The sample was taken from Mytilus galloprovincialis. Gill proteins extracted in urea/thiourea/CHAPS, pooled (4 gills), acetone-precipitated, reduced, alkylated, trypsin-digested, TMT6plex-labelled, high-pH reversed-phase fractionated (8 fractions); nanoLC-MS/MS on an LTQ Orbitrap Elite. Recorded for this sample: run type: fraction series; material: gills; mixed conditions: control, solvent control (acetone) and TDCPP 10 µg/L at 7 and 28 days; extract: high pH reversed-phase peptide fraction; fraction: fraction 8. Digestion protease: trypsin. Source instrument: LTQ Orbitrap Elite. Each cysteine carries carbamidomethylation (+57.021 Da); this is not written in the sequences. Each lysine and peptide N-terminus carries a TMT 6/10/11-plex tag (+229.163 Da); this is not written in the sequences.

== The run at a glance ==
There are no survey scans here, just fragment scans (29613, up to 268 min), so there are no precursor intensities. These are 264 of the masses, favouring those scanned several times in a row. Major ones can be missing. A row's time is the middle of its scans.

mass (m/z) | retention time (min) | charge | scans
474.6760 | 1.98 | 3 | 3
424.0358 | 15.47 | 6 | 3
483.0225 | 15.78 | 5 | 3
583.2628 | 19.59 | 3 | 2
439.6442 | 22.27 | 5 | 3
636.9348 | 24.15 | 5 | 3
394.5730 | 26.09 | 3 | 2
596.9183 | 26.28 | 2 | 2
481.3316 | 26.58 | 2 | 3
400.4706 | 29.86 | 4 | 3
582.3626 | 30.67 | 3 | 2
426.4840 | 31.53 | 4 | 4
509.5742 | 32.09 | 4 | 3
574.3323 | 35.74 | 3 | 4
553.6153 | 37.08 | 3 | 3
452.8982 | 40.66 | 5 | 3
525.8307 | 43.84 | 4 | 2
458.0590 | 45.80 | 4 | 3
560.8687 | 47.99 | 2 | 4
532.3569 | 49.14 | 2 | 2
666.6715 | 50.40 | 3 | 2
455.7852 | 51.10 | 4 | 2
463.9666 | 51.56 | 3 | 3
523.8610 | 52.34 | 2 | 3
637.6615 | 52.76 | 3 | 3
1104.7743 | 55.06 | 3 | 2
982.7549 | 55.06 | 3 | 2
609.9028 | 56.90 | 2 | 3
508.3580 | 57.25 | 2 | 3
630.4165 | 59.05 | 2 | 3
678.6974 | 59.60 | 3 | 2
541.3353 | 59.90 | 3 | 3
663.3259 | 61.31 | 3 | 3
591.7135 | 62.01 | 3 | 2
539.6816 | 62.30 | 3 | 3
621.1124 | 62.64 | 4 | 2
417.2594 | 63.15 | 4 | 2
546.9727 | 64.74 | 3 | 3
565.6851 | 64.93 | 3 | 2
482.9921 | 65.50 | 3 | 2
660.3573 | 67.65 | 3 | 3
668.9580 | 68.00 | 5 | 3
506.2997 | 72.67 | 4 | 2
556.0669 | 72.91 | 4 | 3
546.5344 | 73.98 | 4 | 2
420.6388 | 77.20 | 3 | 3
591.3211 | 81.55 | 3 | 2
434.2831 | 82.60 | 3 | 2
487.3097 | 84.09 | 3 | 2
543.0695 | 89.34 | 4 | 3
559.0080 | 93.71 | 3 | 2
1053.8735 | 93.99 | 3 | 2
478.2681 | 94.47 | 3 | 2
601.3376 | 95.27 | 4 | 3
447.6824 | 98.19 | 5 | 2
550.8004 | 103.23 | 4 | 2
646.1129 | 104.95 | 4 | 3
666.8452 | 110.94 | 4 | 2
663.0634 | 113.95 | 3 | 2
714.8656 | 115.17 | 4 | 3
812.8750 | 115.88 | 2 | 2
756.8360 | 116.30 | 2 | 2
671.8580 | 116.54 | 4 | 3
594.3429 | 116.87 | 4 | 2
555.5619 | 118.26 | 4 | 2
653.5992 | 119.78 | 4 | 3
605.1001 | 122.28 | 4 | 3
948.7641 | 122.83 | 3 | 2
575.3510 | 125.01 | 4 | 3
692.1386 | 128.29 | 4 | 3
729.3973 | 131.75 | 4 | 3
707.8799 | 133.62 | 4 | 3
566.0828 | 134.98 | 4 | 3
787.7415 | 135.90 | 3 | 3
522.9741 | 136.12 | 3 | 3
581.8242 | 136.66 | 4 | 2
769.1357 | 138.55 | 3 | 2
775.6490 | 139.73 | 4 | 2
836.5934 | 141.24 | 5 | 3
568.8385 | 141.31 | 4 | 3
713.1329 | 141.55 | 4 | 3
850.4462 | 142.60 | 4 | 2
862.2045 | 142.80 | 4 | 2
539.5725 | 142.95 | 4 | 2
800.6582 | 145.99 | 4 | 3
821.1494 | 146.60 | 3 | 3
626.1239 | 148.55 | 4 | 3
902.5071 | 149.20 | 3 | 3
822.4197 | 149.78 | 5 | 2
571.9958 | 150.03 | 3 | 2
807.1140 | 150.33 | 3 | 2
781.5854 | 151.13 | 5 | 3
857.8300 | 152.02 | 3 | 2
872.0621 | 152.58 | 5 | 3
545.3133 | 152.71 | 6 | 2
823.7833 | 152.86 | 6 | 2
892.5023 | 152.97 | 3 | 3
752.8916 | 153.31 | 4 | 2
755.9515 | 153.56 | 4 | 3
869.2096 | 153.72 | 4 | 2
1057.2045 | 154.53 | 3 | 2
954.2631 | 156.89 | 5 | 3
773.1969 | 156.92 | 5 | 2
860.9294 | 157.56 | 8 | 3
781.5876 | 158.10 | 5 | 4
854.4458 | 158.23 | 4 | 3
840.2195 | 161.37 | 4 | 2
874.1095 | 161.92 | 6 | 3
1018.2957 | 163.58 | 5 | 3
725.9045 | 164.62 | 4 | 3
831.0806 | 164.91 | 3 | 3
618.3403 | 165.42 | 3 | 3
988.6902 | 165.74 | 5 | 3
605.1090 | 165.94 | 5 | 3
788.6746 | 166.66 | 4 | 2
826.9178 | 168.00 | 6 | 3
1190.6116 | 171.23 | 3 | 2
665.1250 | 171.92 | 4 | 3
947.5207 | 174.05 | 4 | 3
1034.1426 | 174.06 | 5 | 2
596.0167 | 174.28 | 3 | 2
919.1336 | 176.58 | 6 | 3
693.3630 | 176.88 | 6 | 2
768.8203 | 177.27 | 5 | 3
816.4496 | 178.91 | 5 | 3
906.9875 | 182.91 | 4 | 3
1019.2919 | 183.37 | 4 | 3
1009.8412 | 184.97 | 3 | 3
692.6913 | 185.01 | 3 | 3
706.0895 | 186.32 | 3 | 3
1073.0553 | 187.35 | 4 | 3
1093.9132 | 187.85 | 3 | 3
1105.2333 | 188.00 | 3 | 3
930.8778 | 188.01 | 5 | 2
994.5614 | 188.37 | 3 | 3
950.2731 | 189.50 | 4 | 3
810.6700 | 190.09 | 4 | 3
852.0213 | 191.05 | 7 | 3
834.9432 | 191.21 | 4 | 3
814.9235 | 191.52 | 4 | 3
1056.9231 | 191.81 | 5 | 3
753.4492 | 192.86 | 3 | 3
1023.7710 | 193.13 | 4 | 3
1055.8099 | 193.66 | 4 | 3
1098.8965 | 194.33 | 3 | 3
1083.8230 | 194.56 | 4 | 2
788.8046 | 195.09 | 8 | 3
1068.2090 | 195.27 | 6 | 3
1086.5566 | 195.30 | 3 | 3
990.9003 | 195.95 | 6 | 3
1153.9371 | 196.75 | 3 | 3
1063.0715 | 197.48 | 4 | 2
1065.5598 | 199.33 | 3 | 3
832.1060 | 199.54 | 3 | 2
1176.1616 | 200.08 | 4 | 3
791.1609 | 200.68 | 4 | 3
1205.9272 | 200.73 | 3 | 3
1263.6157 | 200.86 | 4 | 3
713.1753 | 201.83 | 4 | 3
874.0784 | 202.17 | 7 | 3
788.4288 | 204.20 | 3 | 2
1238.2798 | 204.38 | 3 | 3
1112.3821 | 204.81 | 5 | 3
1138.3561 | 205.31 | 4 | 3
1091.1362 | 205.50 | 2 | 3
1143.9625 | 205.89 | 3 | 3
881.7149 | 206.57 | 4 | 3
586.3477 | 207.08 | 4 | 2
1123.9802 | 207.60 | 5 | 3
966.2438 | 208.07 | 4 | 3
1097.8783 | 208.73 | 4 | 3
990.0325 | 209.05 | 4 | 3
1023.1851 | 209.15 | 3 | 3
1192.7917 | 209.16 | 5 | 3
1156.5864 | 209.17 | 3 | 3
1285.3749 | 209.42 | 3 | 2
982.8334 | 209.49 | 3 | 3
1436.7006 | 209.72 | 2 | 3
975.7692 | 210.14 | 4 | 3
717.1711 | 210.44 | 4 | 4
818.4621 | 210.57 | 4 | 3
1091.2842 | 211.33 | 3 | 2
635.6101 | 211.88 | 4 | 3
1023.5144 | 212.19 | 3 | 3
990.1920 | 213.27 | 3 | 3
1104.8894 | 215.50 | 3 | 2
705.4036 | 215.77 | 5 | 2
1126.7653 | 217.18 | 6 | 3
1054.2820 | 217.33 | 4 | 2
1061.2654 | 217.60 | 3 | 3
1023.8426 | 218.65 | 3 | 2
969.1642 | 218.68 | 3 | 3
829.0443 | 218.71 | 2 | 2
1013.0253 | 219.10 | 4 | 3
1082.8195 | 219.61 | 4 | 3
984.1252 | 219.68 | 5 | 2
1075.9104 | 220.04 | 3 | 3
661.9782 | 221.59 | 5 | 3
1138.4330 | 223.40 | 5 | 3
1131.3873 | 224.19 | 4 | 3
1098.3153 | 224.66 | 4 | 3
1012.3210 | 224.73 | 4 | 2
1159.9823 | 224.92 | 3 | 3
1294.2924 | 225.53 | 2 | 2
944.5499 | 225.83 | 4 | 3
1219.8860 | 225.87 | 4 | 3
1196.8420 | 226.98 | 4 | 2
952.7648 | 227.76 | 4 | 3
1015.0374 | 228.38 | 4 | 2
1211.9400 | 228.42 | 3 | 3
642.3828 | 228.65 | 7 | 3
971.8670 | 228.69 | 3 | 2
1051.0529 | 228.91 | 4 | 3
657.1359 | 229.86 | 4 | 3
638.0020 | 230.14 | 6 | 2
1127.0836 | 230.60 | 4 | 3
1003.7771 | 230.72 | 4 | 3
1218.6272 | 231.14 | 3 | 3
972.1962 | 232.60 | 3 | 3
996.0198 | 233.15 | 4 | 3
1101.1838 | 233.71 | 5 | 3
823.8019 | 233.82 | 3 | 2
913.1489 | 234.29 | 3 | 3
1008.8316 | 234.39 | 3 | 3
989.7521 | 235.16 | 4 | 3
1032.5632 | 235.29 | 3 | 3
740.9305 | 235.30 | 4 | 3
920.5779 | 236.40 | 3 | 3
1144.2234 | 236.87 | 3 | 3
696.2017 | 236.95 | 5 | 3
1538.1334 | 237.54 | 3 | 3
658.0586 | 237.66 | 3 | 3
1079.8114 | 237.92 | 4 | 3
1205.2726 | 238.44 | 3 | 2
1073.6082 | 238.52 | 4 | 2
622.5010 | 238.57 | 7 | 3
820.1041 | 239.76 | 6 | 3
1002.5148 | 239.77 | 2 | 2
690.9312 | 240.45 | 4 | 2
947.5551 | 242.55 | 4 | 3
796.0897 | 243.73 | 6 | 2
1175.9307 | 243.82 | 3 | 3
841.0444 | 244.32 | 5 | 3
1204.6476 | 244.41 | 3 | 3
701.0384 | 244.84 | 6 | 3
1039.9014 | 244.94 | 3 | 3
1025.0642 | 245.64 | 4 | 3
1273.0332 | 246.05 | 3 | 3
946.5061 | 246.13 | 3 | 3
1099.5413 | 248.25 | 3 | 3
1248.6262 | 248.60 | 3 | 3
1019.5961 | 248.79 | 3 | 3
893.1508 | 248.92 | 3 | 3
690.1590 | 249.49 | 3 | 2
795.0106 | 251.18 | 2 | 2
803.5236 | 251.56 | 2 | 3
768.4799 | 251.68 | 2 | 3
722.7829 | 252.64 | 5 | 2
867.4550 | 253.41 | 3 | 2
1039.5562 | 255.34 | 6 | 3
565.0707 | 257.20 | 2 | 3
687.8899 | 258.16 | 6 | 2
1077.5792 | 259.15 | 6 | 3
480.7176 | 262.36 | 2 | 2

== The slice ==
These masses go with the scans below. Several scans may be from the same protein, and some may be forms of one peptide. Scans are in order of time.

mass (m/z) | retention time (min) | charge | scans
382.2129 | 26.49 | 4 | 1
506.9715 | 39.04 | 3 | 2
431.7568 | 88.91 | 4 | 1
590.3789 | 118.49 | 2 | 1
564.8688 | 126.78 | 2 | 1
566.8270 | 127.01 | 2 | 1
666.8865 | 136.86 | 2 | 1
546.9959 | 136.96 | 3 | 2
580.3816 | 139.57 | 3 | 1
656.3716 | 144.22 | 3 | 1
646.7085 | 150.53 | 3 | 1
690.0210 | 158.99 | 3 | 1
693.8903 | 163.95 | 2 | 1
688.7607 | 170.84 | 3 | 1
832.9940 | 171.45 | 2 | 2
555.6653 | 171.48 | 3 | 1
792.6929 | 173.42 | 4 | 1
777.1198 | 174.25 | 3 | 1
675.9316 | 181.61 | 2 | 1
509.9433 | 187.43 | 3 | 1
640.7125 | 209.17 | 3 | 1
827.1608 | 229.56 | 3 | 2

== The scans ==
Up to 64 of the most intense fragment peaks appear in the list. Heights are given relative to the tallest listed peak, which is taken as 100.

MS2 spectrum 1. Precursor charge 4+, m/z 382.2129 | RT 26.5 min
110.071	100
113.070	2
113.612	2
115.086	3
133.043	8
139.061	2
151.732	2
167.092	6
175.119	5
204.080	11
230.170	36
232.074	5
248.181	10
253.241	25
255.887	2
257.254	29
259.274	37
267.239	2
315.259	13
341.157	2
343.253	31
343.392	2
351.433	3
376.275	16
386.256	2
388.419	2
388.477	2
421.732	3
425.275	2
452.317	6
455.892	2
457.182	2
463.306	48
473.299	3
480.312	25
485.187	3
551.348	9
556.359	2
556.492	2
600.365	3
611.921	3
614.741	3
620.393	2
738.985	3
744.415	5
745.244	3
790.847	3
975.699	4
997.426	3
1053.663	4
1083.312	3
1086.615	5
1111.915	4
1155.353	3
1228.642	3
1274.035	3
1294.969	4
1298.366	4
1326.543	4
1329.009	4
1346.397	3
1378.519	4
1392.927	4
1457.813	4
Interpreted peaks:
110.071 immonium H
133.043 immonium C(cam)
204.080 internal-AC-CO
230.170 tag ion
232.074 internal-AC
315.259 a1
343.253 b1
376.275 y1
452.317 a2
463.306 y2
480.312 b2
551.348 b3
600.365 y3
744.415 y5
Peptide candidates: {"LHACASGHSK": "fairly high"}
Source protein: Sulfatase N-terminal domain-containing protein (MGAL_10B068148, A0A8B6FY52)

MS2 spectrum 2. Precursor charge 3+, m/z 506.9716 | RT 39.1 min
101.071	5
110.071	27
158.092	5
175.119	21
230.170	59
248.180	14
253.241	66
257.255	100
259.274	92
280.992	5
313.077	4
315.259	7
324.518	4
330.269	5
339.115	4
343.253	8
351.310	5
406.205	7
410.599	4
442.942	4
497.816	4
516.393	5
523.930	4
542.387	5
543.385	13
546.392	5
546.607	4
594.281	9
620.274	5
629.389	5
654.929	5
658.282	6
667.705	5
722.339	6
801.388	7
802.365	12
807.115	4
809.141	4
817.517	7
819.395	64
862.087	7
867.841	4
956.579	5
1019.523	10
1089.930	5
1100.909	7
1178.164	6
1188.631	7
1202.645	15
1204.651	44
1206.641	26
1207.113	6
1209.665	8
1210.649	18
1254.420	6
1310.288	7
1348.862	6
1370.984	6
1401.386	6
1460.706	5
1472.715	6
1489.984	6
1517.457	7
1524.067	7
Interpreted peaks:
101.071 immonium Q
158.092 y1-NH3
175.119 y1
230.170 tag ion
315.259 a1
343.253 b1
406.205 y4
594.281 y6
629.389 b8^2+
722.339 y7
801.388 y8-H2O
802.365 y8-NH3
819.395 y8
Peptide candidates: {"IKPQSTGSSR": "high"}
Source protein: Uncharacterized protein (MGAL_10B092265B, A0A8B6EPN5)

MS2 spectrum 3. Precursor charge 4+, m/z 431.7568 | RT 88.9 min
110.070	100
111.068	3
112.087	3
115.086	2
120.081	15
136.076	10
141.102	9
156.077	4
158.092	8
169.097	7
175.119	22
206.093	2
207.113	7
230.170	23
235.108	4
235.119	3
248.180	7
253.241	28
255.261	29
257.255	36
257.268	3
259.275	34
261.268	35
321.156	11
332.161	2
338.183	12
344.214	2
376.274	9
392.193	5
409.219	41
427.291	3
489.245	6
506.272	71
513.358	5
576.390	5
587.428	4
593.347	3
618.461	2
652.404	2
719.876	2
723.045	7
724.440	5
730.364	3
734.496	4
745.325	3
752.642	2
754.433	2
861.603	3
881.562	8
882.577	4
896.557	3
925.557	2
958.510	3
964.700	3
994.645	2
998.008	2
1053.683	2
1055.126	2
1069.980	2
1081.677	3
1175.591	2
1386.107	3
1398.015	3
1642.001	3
Interpreted peaks:
110.070 immonium H
112.087 immonium R-NH3
120.081 immonium F
136.076 immonium Y
141.102 internal-PA-CO
158.092 y1-NH3
169.097 internal-PA
175.119 y1
207.113 internal-AY-CO
230.170 tag ion
235.108 internal-AY
235.119 internal-HP
321.156 y2-NH3
332.161 internal-PAY
338.183 y2
392.193 y3-NH3
409.219 y3
489.245 y4-NH3
506.272 y4
587.428 b1
730.364 y6
734.496 b2
881.562 b3
994.645 b4
1053.683 a5
1081.677 b5
Peptide candidates: {"KFFLSHPAYR": "high"}
Source protein: dynamin GTPase (MGAL_10B034037, A0A8B6FL00)

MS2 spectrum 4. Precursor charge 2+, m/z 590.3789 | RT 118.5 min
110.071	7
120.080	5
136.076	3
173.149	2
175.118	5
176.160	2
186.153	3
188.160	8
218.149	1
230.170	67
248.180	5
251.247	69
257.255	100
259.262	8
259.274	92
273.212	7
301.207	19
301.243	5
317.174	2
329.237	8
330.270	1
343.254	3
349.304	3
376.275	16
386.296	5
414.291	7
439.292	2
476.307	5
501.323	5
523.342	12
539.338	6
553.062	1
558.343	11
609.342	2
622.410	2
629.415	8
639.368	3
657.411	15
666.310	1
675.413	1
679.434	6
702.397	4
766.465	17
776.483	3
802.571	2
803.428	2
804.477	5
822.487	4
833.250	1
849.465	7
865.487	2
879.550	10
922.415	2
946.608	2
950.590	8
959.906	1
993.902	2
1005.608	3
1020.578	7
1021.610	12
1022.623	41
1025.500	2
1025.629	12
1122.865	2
Interpreted peaks:
120.080 immonium F
230.170 tag ion
273.212 a1
301.207 b1
376.275 y1
386.296 a2
414.291 b2
501.323 b3
523.342 y2
558.343 b4
622.410 y3
629.415 a5
657.411 b5
679.434 y4
766.465 y5
776.483 a6
804.477 b6
879.550 y6
Peptide candidates: {"ALSGVFK": "high"}
Source protein: YTH domain-containing protein 1 (MGAL_10B021696, A0A8B6BS58)

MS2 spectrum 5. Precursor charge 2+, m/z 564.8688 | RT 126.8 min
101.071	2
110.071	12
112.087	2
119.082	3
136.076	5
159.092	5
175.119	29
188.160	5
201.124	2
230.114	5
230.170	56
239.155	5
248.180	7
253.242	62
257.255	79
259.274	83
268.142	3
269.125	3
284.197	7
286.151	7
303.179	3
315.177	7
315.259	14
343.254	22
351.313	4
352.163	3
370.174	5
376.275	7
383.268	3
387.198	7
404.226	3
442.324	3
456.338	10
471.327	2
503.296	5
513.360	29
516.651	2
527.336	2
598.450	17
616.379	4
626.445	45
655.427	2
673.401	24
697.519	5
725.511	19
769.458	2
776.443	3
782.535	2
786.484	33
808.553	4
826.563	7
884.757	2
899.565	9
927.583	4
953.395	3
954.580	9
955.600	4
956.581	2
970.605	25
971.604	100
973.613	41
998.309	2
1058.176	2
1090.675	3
Interpreted peaks:
101.071 immonium Q
112.087 immonium R-NH3
175.119 y1
230.170 tag ion
284.197 internal-IGL
286.151 y2-NH3
303.179 y2
315.259 a1
343.254 b1
383.268 internal-IGLV
387.198 y3-NH3
404.226 y3
456.338 b2
503.296 y4
513.360 b3
598.450 a4
616.379 y5
626.445 b4
673.401 y6
697.519 a5
725.511 b5
769.458 y7-NH3
786.484 y7
808.553 b6-H2O
826.563 b6
Peptide candidates: {"LIGLVTQR": "high"}
Source protein: IMP dehydrogenase (MGAL_10B076411, A0A8B6CTM6)

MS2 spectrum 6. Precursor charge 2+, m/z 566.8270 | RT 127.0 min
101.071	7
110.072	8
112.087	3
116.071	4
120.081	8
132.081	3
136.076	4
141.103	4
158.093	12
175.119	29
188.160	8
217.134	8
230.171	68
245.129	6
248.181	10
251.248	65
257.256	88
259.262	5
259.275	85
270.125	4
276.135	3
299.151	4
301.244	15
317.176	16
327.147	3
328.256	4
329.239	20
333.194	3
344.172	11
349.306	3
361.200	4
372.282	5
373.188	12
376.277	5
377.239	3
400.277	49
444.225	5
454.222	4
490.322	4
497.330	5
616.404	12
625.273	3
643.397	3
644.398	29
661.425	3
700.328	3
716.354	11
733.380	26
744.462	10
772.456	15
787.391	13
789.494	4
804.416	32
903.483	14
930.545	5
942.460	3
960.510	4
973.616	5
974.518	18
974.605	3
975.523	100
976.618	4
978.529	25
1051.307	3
Interpreted peaks:
101.071 immonium Q
112.087 immonium R-NH3
120.081 immonium F
158.093 y1-NH3
175.119 y1
230.171 tag ion
301.244 a1
329.239 b1
344.172 y2-NH3
361.200 y2
372.282 a2
373.188 internal-PFQ
400.277 b2
444.225 internal-APFQ
497.330 b3
616.404 a4
644.398 b4
716.354 y5-NH3
733.380 y5
744.462 a5
772.456 b5
787.391 y6-NH3
804.416 y6
Peptide candidates: {"VAPFQWR": "high"}
Source protein: Bifunctional polynucleotide phosphatase/kinase (MGAL_10B068040, A0A8B6GZQ1)

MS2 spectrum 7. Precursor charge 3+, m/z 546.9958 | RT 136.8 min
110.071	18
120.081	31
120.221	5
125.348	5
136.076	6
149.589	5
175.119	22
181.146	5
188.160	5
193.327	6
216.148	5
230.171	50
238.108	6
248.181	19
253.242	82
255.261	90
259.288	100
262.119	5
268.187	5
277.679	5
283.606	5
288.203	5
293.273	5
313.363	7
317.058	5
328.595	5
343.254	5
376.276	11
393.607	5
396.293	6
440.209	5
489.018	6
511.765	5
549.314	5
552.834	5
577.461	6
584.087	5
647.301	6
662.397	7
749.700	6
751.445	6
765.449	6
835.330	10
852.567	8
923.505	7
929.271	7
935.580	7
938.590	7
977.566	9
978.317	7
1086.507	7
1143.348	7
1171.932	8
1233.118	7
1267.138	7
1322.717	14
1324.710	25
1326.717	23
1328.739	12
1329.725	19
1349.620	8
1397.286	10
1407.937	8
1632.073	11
Interpreted peaks:
120.081 immonium F
175.119 y1
230.171 tag ion
288.203 y2
549.314 y4
662.397 y5
923.505 y7
Peptide candidates: {"KEFNLFNIR": "fairly high"}
Source protein: Sulfhydryl light chain (MGAL_10B030682, A0A8B6HRK0)

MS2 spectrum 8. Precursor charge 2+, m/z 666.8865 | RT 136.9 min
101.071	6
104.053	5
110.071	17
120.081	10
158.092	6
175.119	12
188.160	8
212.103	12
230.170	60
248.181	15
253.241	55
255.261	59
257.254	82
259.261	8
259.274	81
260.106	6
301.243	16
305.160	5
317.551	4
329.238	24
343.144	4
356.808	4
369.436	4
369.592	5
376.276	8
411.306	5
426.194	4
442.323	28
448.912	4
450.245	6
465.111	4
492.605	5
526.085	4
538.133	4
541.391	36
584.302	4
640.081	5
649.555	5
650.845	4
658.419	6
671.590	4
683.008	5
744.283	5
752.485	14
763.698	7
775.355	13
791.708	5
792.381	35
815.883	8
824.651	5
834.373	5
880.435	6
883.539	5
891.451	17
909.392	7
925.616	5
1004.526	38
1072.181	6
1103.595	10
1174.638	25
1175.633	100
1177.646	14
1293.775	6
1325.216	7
Interpreted peaks:
101.071 immonium Q
104.053 immonium M
120.081 immonium F
158.092 y1-NH3
175.119 y1
230.170 tag ion
301.243 a1
305.160 y2-NH3
329.238 b1
343.144 internal-PNM
442.323 b2
450.245 y3
541.391 b3
752.485 b5
775.355 y6-NH3
792.381 y6
891.451 y7
1004.526 y8
Peptide candidates: {"VIVPNMQFR": "high"}
Source protein: Exportin-2 (MGAL_10B051738, A0A8B6FRK3)

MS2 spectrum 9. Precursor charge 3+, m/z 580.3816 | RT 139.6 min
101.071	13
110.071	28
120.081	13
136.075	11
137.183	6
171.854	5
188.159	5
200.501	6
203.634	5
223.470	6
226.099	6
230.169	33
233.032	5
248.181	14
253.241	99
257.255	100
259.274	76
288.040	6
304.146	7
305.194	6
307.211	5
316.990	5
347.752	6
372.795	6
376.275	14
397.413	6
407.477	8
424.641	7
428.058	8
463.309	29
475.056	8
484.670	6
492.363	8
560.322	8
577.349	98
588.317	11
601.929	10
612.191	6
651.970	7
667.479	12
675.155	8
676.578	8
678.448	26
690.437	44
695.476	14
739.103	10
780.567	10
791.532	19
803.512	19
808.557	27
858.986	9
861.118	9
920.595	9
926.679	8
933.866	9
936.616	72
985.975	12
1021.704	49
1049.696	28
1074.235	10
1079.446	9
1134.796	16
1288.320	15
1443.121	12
Interpreted peaks:
101.071 immonium Q
230.169 tag ion
376.275 y1
463.309 y2
560.322 y3-NH3
577.349 y3
667.479 a4
678.448 b4-NH3
690.437 y4
695.476 b4
780.567 a5
791.532 b5-NH3
803.512 y5
808.557 b5
936.616 b6
1021.704 a7
1049.696 b7
Peptide candidates: {"RPLVLQLINSK": "high"}
Source protein: dynamin GTPase (MGAL_10B034037, A0A8B6FL00)

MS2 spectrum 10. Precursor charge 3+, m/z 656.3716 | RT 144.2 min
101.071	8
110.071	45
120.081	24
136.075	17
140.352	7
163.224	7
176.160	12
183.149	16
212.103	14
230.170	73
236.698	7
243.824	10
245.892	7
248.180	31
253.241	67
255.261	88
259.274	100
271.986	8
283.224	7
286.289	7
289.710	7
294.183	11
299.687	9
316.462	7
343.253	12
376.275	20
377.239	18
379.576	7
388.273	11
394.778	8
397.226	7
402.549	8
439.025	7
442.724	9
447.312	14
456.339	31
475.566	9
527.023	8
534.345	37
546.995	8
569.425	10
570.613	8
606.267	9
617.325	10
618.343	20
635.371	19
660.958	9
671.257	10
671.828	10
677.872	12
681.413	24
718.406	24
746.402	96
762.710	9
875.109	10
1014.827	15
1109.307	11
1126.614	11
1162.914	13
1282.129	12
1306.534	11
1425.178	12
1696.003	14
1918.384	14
Interpreted peaks:
101.071 immonium Q
120.081 immonium F
230.170 tag ion
376.275 y1
377.239 b1
447.312 y2
534.345 y3
618.343 b4
681.413 y4
718.406 a5
746.402 b5
Peptide candidates: {"FPSGQPLTQTFSAK": "high"}
Source protein: UBX domain-containing protein 1 (MGAL_10B079089, A0A8B6HQZ9)

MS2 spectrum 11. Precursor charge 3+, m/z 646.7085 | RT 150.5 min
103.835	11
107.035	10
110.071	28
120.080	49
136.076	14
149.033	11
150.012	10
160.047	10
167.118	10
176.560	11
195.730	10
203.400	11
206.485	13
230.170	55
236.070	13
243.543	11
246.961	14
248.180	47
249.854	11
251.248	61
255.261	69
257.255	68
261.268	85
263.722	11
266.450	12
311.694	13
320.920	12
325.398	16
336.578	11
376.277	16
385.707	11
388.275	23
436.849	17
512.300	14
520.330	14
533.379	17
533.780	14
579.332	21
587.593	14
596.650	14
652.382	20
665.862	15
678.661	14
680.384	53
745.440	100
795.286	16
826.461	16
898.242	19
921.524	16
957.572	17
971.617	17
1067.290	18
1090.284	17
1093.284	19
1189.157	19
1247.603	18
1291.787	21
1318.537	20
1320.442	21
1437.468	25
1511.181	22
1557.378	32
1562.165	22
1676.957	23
Interpreted peaks:
120.080 immonium F
136.076 immonium Y
230.170 tag ion
376.277 y1
388.275 a2
520.330 y3
579.332 b3
680.384 b4
745.440 y5
Peptide candidates: {"SVYTPVFGIPQGSK": "fairly high"}
Source protein: Arachidonate 5-lipoxygenase (MGAL_10B037563, A0A8B6EVT8)

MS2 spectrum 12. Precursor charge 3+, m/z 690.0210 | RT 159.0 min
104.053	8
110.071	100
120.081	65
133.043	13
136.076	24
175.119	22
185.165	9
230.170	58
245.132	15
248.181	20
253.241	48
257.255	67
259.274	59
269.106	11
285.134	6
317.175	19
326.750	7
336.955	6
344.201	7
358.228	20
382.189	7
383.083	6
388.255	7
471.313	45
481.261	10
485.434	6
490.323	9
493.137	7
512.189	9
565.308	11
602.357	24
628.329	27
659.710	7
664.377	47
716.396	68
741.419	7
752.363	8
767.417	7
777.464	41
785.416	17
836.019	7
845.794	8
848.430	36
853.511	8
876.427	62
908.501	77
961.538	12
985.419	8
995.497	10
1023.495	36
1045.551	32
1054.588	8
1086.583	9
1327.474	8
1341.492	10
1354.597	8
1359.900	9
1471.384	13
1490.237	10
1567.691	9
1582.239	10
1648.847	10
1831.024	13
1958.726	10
Interpreted peaks:
104.053 immonium M
110.071 immonium H
120.081 immonium F
133.043 immonium C(cam)
136.076 immonium Y
175.119 y1
230.170 tag ion
245.132 internal-LM
269.106 internal-HM
285.134 internal-FH
344.201 internal-MIV
358.228 b1
382.189 internal-HMI
471.313 b2
481.261 internal-HMIV
565.308 y4
602.357 b3
664.377 y5
716.396 b4
777.464 y6
848.430 a5
876.427 b5
908.501 y7
995.497 a6
1023.495 b6
1045.551 y8
Peptide candidates: {"QLMNCFHMIVLYNR": "high"}
Source protein: Alpha-1,4 glucan phosphorylase (MGAL_10B047227, A0A8B6CW94)

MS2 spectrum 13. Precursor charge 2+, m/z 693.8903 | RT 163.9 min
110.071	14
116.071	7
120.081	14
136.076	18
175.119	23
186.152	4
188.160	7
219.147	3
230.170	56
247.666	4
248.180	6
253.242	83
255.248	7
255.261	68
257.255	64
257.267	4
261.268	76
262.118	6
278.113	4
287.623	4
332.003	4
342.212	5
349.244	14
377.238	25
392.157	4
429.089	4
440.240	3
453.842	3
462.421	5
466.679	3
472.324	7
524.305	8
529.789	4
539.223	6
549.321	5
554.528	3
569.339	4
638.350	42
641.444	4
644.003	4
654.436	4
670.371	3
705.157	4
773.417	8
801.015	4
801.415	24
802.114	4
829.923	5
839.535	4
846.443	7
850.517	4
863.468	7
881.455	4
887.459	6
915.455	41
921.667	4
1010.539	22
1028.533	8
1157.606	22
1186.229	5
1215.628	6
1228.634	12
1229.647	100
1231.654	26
Interpreted peaks:
120.081 immonium F
136.076 immonium Y
175.119 y1
230.170 tag ion
342.212 y3-NH3
349.244 a1
377.238 b1
392.157 internal-NYN
472.324 y4
524.305 b2
539.223 internal-FNYN
569.339 y5-NH3
638.350 b3
773.417 a4
801.415 b4
846.443 y7-NH3
863.468 y7
887.459 a5
915.455 b5
1010.539 y8
1028.533 b6
Peptide candidates: {"FFNYNLALR": "high"}
Source protein: NADH dehydrogenase (Ubiquinone) 1 alpha subcomplex subunit 10 (MGAL_10B001464, A0A8B6EMD6)

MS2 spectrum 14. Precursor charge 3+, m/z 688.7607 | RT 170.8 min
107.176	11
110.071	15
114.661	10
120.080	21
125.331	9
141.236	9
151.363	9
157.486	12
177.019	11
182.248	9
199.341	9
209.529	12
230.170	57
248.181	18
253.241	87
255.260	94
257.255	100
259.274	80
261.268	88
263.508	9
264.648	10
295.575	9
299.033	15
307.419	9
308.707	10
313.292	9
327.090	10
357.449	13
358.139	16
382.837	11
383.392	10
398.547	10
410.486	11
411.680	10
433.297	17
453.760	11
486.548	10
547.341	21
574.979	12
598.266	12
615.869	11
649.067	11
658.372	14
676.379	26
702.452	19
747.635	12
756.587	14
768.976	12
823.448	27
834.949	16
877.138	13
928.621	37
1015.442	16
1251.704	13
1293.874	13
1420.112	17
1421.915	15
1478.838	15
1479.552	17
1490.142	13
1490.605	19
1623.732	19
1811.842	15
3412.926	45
Interpreted peaks:
120.080 immonium F
230.170 tag ion
433.297 y2
547.341 y3
658.372 y4-H2O
676.379 y4
702.452 b2
823.448 y5
928.621 b4
Peptide candidates: {"KDLLITVFENGK": "fairly high"}
Source protein: Elongation factor 1 alpha-like protein (MGAL_10B005980, A0A8B6H473)

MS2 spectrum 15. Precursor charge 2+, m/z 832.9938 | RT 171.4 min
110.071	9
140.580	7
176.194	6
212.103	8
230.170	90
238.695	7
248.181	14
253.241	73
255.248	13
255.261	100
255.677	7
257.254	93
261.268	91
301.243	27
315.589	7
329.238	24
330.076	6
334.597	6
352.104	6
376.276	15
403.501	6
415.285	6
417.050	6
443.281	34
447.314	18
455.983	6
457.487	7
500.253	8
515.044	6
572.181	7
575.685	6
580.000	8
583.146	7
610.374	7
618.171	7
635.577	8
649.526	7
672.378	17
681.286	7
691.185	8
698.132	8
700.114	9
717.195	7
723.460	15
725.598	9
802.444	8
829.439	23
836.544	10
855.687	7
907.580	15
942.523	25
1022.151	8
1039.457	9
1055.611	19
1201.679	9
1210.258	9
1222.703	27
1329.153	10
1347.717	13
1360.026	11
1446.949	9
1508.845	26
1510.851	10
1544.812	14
Interpreted peaks:
230.170 tag ion
301.243 a1
329.238 b1
376.276 y1
415.285 a2
443.281 b2
447.314 y2
500.253 internal-PMSAL
610.374 y3
723.460 y4
829.439 b6
836.544 y5
907.580 y6
942.523 b7
1055.611 b8
1222.703 y9
Peptide candidates: {"VNPMSALLYAK": "high"}
Source protein: Suppressor of tumorigenicity protein 13 (MGAL_10B089954, A0A8B6DGK3)

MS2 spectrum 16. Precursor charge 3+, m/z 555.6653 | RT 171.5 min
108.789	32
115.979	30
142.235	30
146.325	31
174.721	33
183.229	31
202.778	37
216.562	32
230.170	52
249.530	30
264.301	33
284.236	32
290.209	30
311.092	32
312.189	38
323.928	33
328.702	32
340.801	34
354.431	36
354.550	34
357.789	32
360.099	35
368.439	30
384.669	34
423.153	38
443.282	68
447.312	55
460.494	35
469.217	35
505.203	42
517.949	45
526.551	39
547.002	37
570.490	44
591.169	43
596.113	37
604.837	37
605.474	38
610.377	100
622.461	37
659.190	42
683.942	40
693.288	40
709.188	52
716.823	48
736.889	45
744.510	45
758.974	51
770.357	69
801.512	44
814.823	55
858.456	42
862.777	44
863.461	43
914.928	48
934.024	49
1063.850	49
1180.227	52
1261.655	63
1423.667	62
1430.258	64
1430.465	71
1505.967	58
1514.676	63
The same neutral mass as scan 15, at another charge and at about the same time. Shared peaks include that scan's b2, y2 and y3.
Interpreted peaks:
230.170 tag ion
443.282 b2
447.312 y2
610.377 y3
Peptide candidates: {"VNPMSALLYAK": "fairly high"}
Source protein: Suppressor of tumorigenicity protein 13 (MGAL_10B089954, A0A8B6DGK3)

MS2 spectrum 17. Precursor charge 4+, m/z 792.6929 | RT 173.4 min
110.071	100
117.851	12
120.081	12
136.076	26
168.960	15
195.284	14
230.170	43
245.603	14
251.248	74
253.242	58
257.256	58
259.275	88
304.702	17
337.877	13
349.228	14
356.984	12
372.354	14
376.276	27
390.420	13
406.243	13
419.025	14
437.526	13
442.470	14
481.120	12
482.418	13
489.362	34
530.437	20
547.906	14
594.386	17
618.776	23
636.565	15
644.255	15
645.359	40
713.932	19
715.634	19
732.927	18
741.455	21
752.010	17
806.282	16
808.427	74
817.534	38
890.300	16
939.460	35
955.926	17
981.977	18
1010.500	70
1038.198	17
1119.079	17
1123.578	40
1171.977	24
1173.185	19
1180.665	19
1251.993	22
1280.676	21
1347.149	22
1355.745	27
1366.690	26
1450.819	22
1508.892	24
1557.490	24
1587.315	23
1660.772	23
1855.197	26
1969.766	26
Interpreted peaks:
110.071 immonium H
136.076 immonium Y
230.170 tag ion
376.276 y1
489.362 y2
645.359 b4
808.427 b5
817.534 y5
939.460 b6
1010.500 b7
1123.578 b8
1180.665 y21^2+
1366.690 b11
Peptide candidates: {"VNMAYMAIVGSHAIN[+0.9840]GVAAIHSQIIK": "fairly high"}
Source protein: Alpha-1,4 glucan phosphorylase (MGAL_10B047227, A0A8B6CW94)

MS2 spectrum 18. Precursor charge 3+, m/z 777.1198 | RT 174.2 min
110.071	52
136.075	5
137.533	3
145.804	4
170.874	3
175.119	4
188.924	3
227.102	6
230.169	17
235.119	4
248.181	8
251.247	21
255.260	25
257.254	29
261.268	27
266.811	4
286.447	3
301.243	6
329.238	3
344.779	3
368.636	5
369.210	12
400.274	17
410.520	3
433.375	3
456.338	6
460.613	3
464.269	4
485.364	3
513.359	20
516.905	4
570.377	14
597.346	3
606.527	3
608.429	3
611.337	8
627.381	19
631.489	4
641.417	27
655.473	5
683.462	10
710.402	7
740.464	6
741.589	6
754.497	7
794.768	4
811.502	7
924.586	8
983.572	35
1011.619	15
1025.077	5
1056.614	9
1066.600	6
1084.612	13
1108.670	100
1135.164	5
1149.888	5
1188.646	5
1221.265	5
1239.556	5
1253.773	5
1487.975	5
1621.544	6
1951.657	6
Interpreted peaks:
110.071 immonium H
175.119 y1
227.102 internal-PE
230.169 tag ion
235.119 internal-HP
301.243 a1
329.238 b1
369.210 internal-PSLA
400.274 b2
485.364 a3
513.359 b3
611.337 b9^2+
627.381 y5
641.417 b4
740.464 y6
754.497 b5
811.502 y7
924.586 y8
983.572 b7
1011.619 y9
1066.600 b8-H2O
1084.612 b8
1108.670 y10
Peptide candidates: {"VAIQLNDTHPSLAIPELLR": "high"}
Source protein: Alpha-1,4 glucan phosphorylase (MGAL_10B047227, A0A8B6CW94)

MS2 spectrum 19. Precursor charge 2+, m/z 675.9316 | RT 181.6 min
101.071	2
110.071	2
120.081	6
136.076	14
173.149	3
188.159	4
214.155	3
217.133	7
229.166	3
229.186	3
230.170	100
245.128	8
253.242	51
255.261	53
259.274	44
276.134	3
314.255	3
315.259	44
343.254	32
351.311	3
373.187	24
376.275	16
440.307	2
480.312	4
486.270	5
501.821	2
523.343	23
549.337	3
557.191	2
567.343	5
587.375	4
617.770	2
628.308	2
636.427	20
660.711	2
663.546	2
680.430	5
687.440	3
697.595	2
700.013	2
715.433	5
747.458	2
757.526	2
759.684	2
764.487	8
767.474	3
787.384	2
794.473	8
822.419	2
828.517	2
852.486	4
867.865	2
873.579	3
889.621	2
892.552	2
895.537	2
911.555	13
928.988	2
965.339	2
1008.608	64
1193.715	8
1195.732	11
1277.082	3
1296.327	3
Interpreted peaks:
101.071 immonium Q
120.081 immonium F
230.170 tag ion
315.259 a1
343.254 b1
373.187 internal-PFQ
376.275 y1
440.307 b2
486.270 internal-PFQL
523.343 y2
587.375 b3
636.427 y3
687.440 a4
715.433 b4
747.458 y4-NH3
764.487 y4
828.517 b5
911.555 y5
1008.608 y6
Peptide candidates: {"IPFQLFK": "high"}
Source protein: Ropporin-1-like protein (MGAL_10B036629, A0A8B6FG53)

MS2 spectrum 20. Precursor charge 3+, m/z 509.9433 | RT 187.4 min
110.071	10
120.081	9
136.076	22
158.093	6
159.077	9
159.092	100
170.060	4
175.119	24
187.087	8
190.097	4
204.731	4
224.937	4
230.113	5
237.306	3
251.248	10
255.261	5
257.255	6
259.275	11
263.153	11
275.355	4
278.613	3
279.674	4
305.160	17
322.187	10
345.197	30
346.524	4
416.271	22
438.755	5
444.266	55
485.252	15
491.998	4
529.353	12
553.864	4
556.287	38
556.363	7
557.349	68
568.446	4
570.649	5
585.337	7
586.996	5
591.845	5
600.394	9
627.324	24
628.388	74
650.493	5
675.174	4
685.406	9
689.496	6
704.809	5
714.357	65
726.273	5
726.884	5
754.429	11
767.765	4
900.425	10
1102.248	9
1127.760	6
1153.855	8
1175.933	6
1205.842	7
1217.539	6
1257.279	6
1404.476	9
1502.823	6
Interpreted peaks:
120.081 immonium F
136.076 immonium Y
158.093 y1-NH3
159.077 internal-SA
159.092 immonium W
175.119 y1
230.113 internal-SAA
305.160 y2-NH3
322.187 y2
345.197 b1
416.271 a2
444.266 b2
485.252 y3
529.353 a3
556.287 y4
557.349 b3
600.394 a4
627.324 y5
628.388 b4
714.357 y6
Peptide candidates: {"DVLAWSAAYFR": "high"}
Source protein: Ropporin-1-like protein (MGAL_10B036629, A0A8B6FG53)

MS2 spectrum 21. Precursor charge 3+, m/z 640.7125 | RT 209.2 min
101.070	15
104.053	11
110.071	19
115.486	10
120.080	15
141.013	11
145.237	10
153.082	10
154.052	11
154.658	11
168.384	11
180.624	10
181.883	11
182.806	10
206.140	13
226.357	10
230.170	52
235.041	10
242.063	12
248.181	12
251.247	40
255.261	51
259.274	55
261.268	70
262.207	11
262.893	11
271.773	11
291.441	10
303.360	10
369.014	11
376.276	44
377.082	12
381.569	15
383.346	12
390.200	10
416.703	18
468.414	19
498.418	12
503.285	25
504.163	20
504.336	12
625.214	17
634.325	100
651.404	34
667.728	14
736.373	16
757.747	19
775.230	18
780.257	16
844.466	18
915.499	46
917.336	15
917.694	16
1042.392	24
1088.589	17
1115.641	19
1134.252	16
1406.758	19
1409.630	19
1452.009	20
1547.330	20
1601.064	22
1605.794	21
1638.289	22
Interpreted peaks:
101.070 immonium Q
104.053 immonium M
120.080 immonium F
230.170 tag ion
376.276 y1
390.200 b1
503.285 b2
504.336 y2
634.325 b3
651.404 y3
844.466 b5
915.499 b6
Peptide candidates: {"CLMPIAIQLFQK": "high"}
Source protein: Arachidonate 5-lipoxygenase (MGAL_10B037563, A0A8B6EVT8)

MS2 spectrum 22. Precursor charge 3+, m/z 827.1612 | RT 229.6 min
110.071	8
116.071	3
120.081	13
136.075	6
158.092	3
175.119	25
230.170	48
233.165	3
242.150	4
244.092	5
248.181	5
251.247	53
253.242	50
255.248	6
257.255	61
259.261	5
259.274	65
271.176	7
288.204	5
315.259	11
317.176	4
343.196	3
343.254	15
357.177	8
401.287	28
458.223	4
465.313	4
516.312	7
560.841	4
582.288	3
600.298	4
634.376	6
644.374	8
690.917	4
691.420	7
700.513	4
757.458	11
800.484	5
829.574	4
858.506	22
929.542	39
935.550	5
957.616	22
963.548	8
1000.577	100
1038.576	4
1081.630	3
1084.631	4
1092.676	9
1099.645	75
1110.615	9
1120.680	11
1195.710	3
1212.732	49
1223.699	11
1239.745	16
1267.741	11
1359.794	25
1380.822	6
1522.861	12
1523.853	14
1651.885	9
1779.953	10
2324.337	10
Interpreted peaks:
120.081 immonium F
136.075 immonium Y
158.092 y1-NH3
175.119 y1
230.170 tag ion
242.150 internal-LQ
244.092 internal-QD
271.176 y2-NH3
288.204 y2
315.259 a1
343.196 internal-TLQ
343.254 b1
357.177 internal-LQD
401.287 y3
458.223 internal-TLQD
516.312 y4
560.841 b5^2+
634.376 b6^2+
644.374 y5
690.917 b7^2+
700.513 b2
757.458 y6
858.506 y7
929.542 y8
957.616 b4
1000.577 y9
1081.630 y10-H2O
1092.676 a5
1099.645 y10
1120.680 b5
1195.710 y11-NH3
1212.732 y11
1239.745 a6
1267.741 b6
1359.794 y12
1380.822 b7
1522.861 y13
1523.853 y13 isotope
1651.885 y14
1779.953 y15
Peptide candidates: {"LKQEYFLVAATLQDIIR": "high"}
Source protein: Alpha-1,4 glucan phosphorylase (MGAL_10B047227, A0A8B6CW94)

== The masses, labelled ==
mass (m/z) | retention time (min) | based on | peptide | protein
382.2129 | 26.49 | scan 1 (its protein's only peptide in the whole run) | LHACASGHSK | Sulfatase N-terminal domain-containing protein (A0A8B6FY52) (rests on one peptide)
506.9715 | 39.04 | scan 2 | IKPQSTGSSR | Uncharacterized protein (A0A8B6EPN5)
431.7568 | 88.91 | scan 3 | KFFLSHPAYR | dynamin GTPase (A0A8B6FL00)
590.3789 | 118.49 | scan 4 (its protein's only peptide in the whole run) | ALSGVFK | YTH domain-containing protein 1 (A0A8B6BS58) (rests on one peptide)
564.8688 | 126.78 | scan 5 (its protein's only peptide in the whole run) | LIGLVTQR | IMP dehydrogenase (A0A8B6CTM6) (rests on one peptide)
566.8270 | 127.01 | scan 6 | VAPFQWR | Bifunctional polynucleotide phosphatase/kinase (A0A8B6GZQ1)
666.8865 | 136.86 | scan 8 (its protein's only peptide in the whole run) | VIVPNMQFR | Exportin-2 (A0A8B6FRK3) (rests on one peptide)
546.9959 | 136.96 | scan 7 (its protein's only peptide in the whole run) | KEFNLFNIR | Sulfhydryl light chain (A0A8B6HRK0) (rests on one peptide)
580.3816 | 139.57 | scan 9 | RPLVLQLINSK | dynamin GTPase (A0A8B6FL00)
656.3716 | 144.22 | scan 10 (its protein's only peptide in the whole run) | FPSGQPLTQTFSAK | UBX domain-containing protein 1 (A0A8B6HQZ9) (rests on one peptide)
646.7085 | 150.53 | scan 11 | SVYTPVFGIPQGSK | Arachidonate 5-lipoxygenase (A0A8B6EVT8)
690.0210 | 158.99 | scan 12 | QLMNCFHMIVLYNR | Alpha-1,4 glucan phosphorylase (A0A8B6CW94)
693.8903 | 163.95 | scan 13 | FFNYNLALR | NADH dehydrogenase (Ubiquinone) 1 alpha subcomplex subunit 10 (A0A8B6EMD6)
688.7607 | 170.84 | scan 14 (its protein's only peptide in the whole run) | KDLLITVFENGK | Elongation factor 1 alpha-like protein (A0A8B6H473) (rests on one peptide)
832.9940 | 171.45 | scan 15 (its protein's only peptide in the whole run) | VNPMSALLYAK | Suppressor of tumorigenicity protein 13 (A0A8B6DGK3) (rests on one peptide)
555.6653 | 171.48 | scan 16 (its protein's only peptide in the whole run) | VNPMSALLYAK | Suppressor of tumorigenicity protein 13 (A0A8B6DGK3) (rests on one peptide)
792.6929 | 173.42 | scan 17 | VNMAYMAIVGSHAIN[+0.9840]GVAAIHSQIIK | Alpha-1,4 glucan phosphorylase (A0A8B6CW94)
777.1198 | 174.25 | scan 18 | VAIQLNDTHPSLAIPELLR | Alpha-1,4 glucan phosphorylase (A0A8B6CW94)
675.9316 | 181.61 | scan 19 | IPFQLFK | Ropporin-1-like protein (A0A8B6FG53)
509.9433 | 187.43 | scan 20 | DVLAWSAAYFR | Ropporin-1-like protein (A0A8B6FG53)
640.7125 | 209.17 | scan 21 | CLMPIAIQLFQK | Arachidonate 5-lipoxygenase (A0A8B6EVT8)
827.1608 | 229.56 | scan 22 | LKQEYFLVAATLQDIIR | Alpha-1,4 glucan phosphorylase (A0A8B6CW94)

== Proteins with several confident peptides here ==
- Scans 3 and 9: 2 peptides of dynamin GTPase (MGAL_10B034037, A0A8B6FL00). These scans cover residues 68-78 and 258-267 of its 927 residues.
- Scans 11 and 21: 2 peptides of Arachidonate 5-lipoxygenase (MGAL_10B037563, A0A8B6EVT8). These scans cover residues 201-214 and 303-314 of its 660 residues.
- Scans 12, 17, 18 and 22: 4 peptides of Alpha-1,4 glucan phosphorylase (MGAL_10B047227, A0A8B6CW94). These scans cover residues 295-311, 335-353, 441-466 and 578-591 of its 855 residues.
- Scans 19 and 20: 2 peptides of Ropporin-1-like protein (MGAL_10B036629, A0A8B6FG53). These scans cover residues 39-49 and 165-171 of its 223 residues.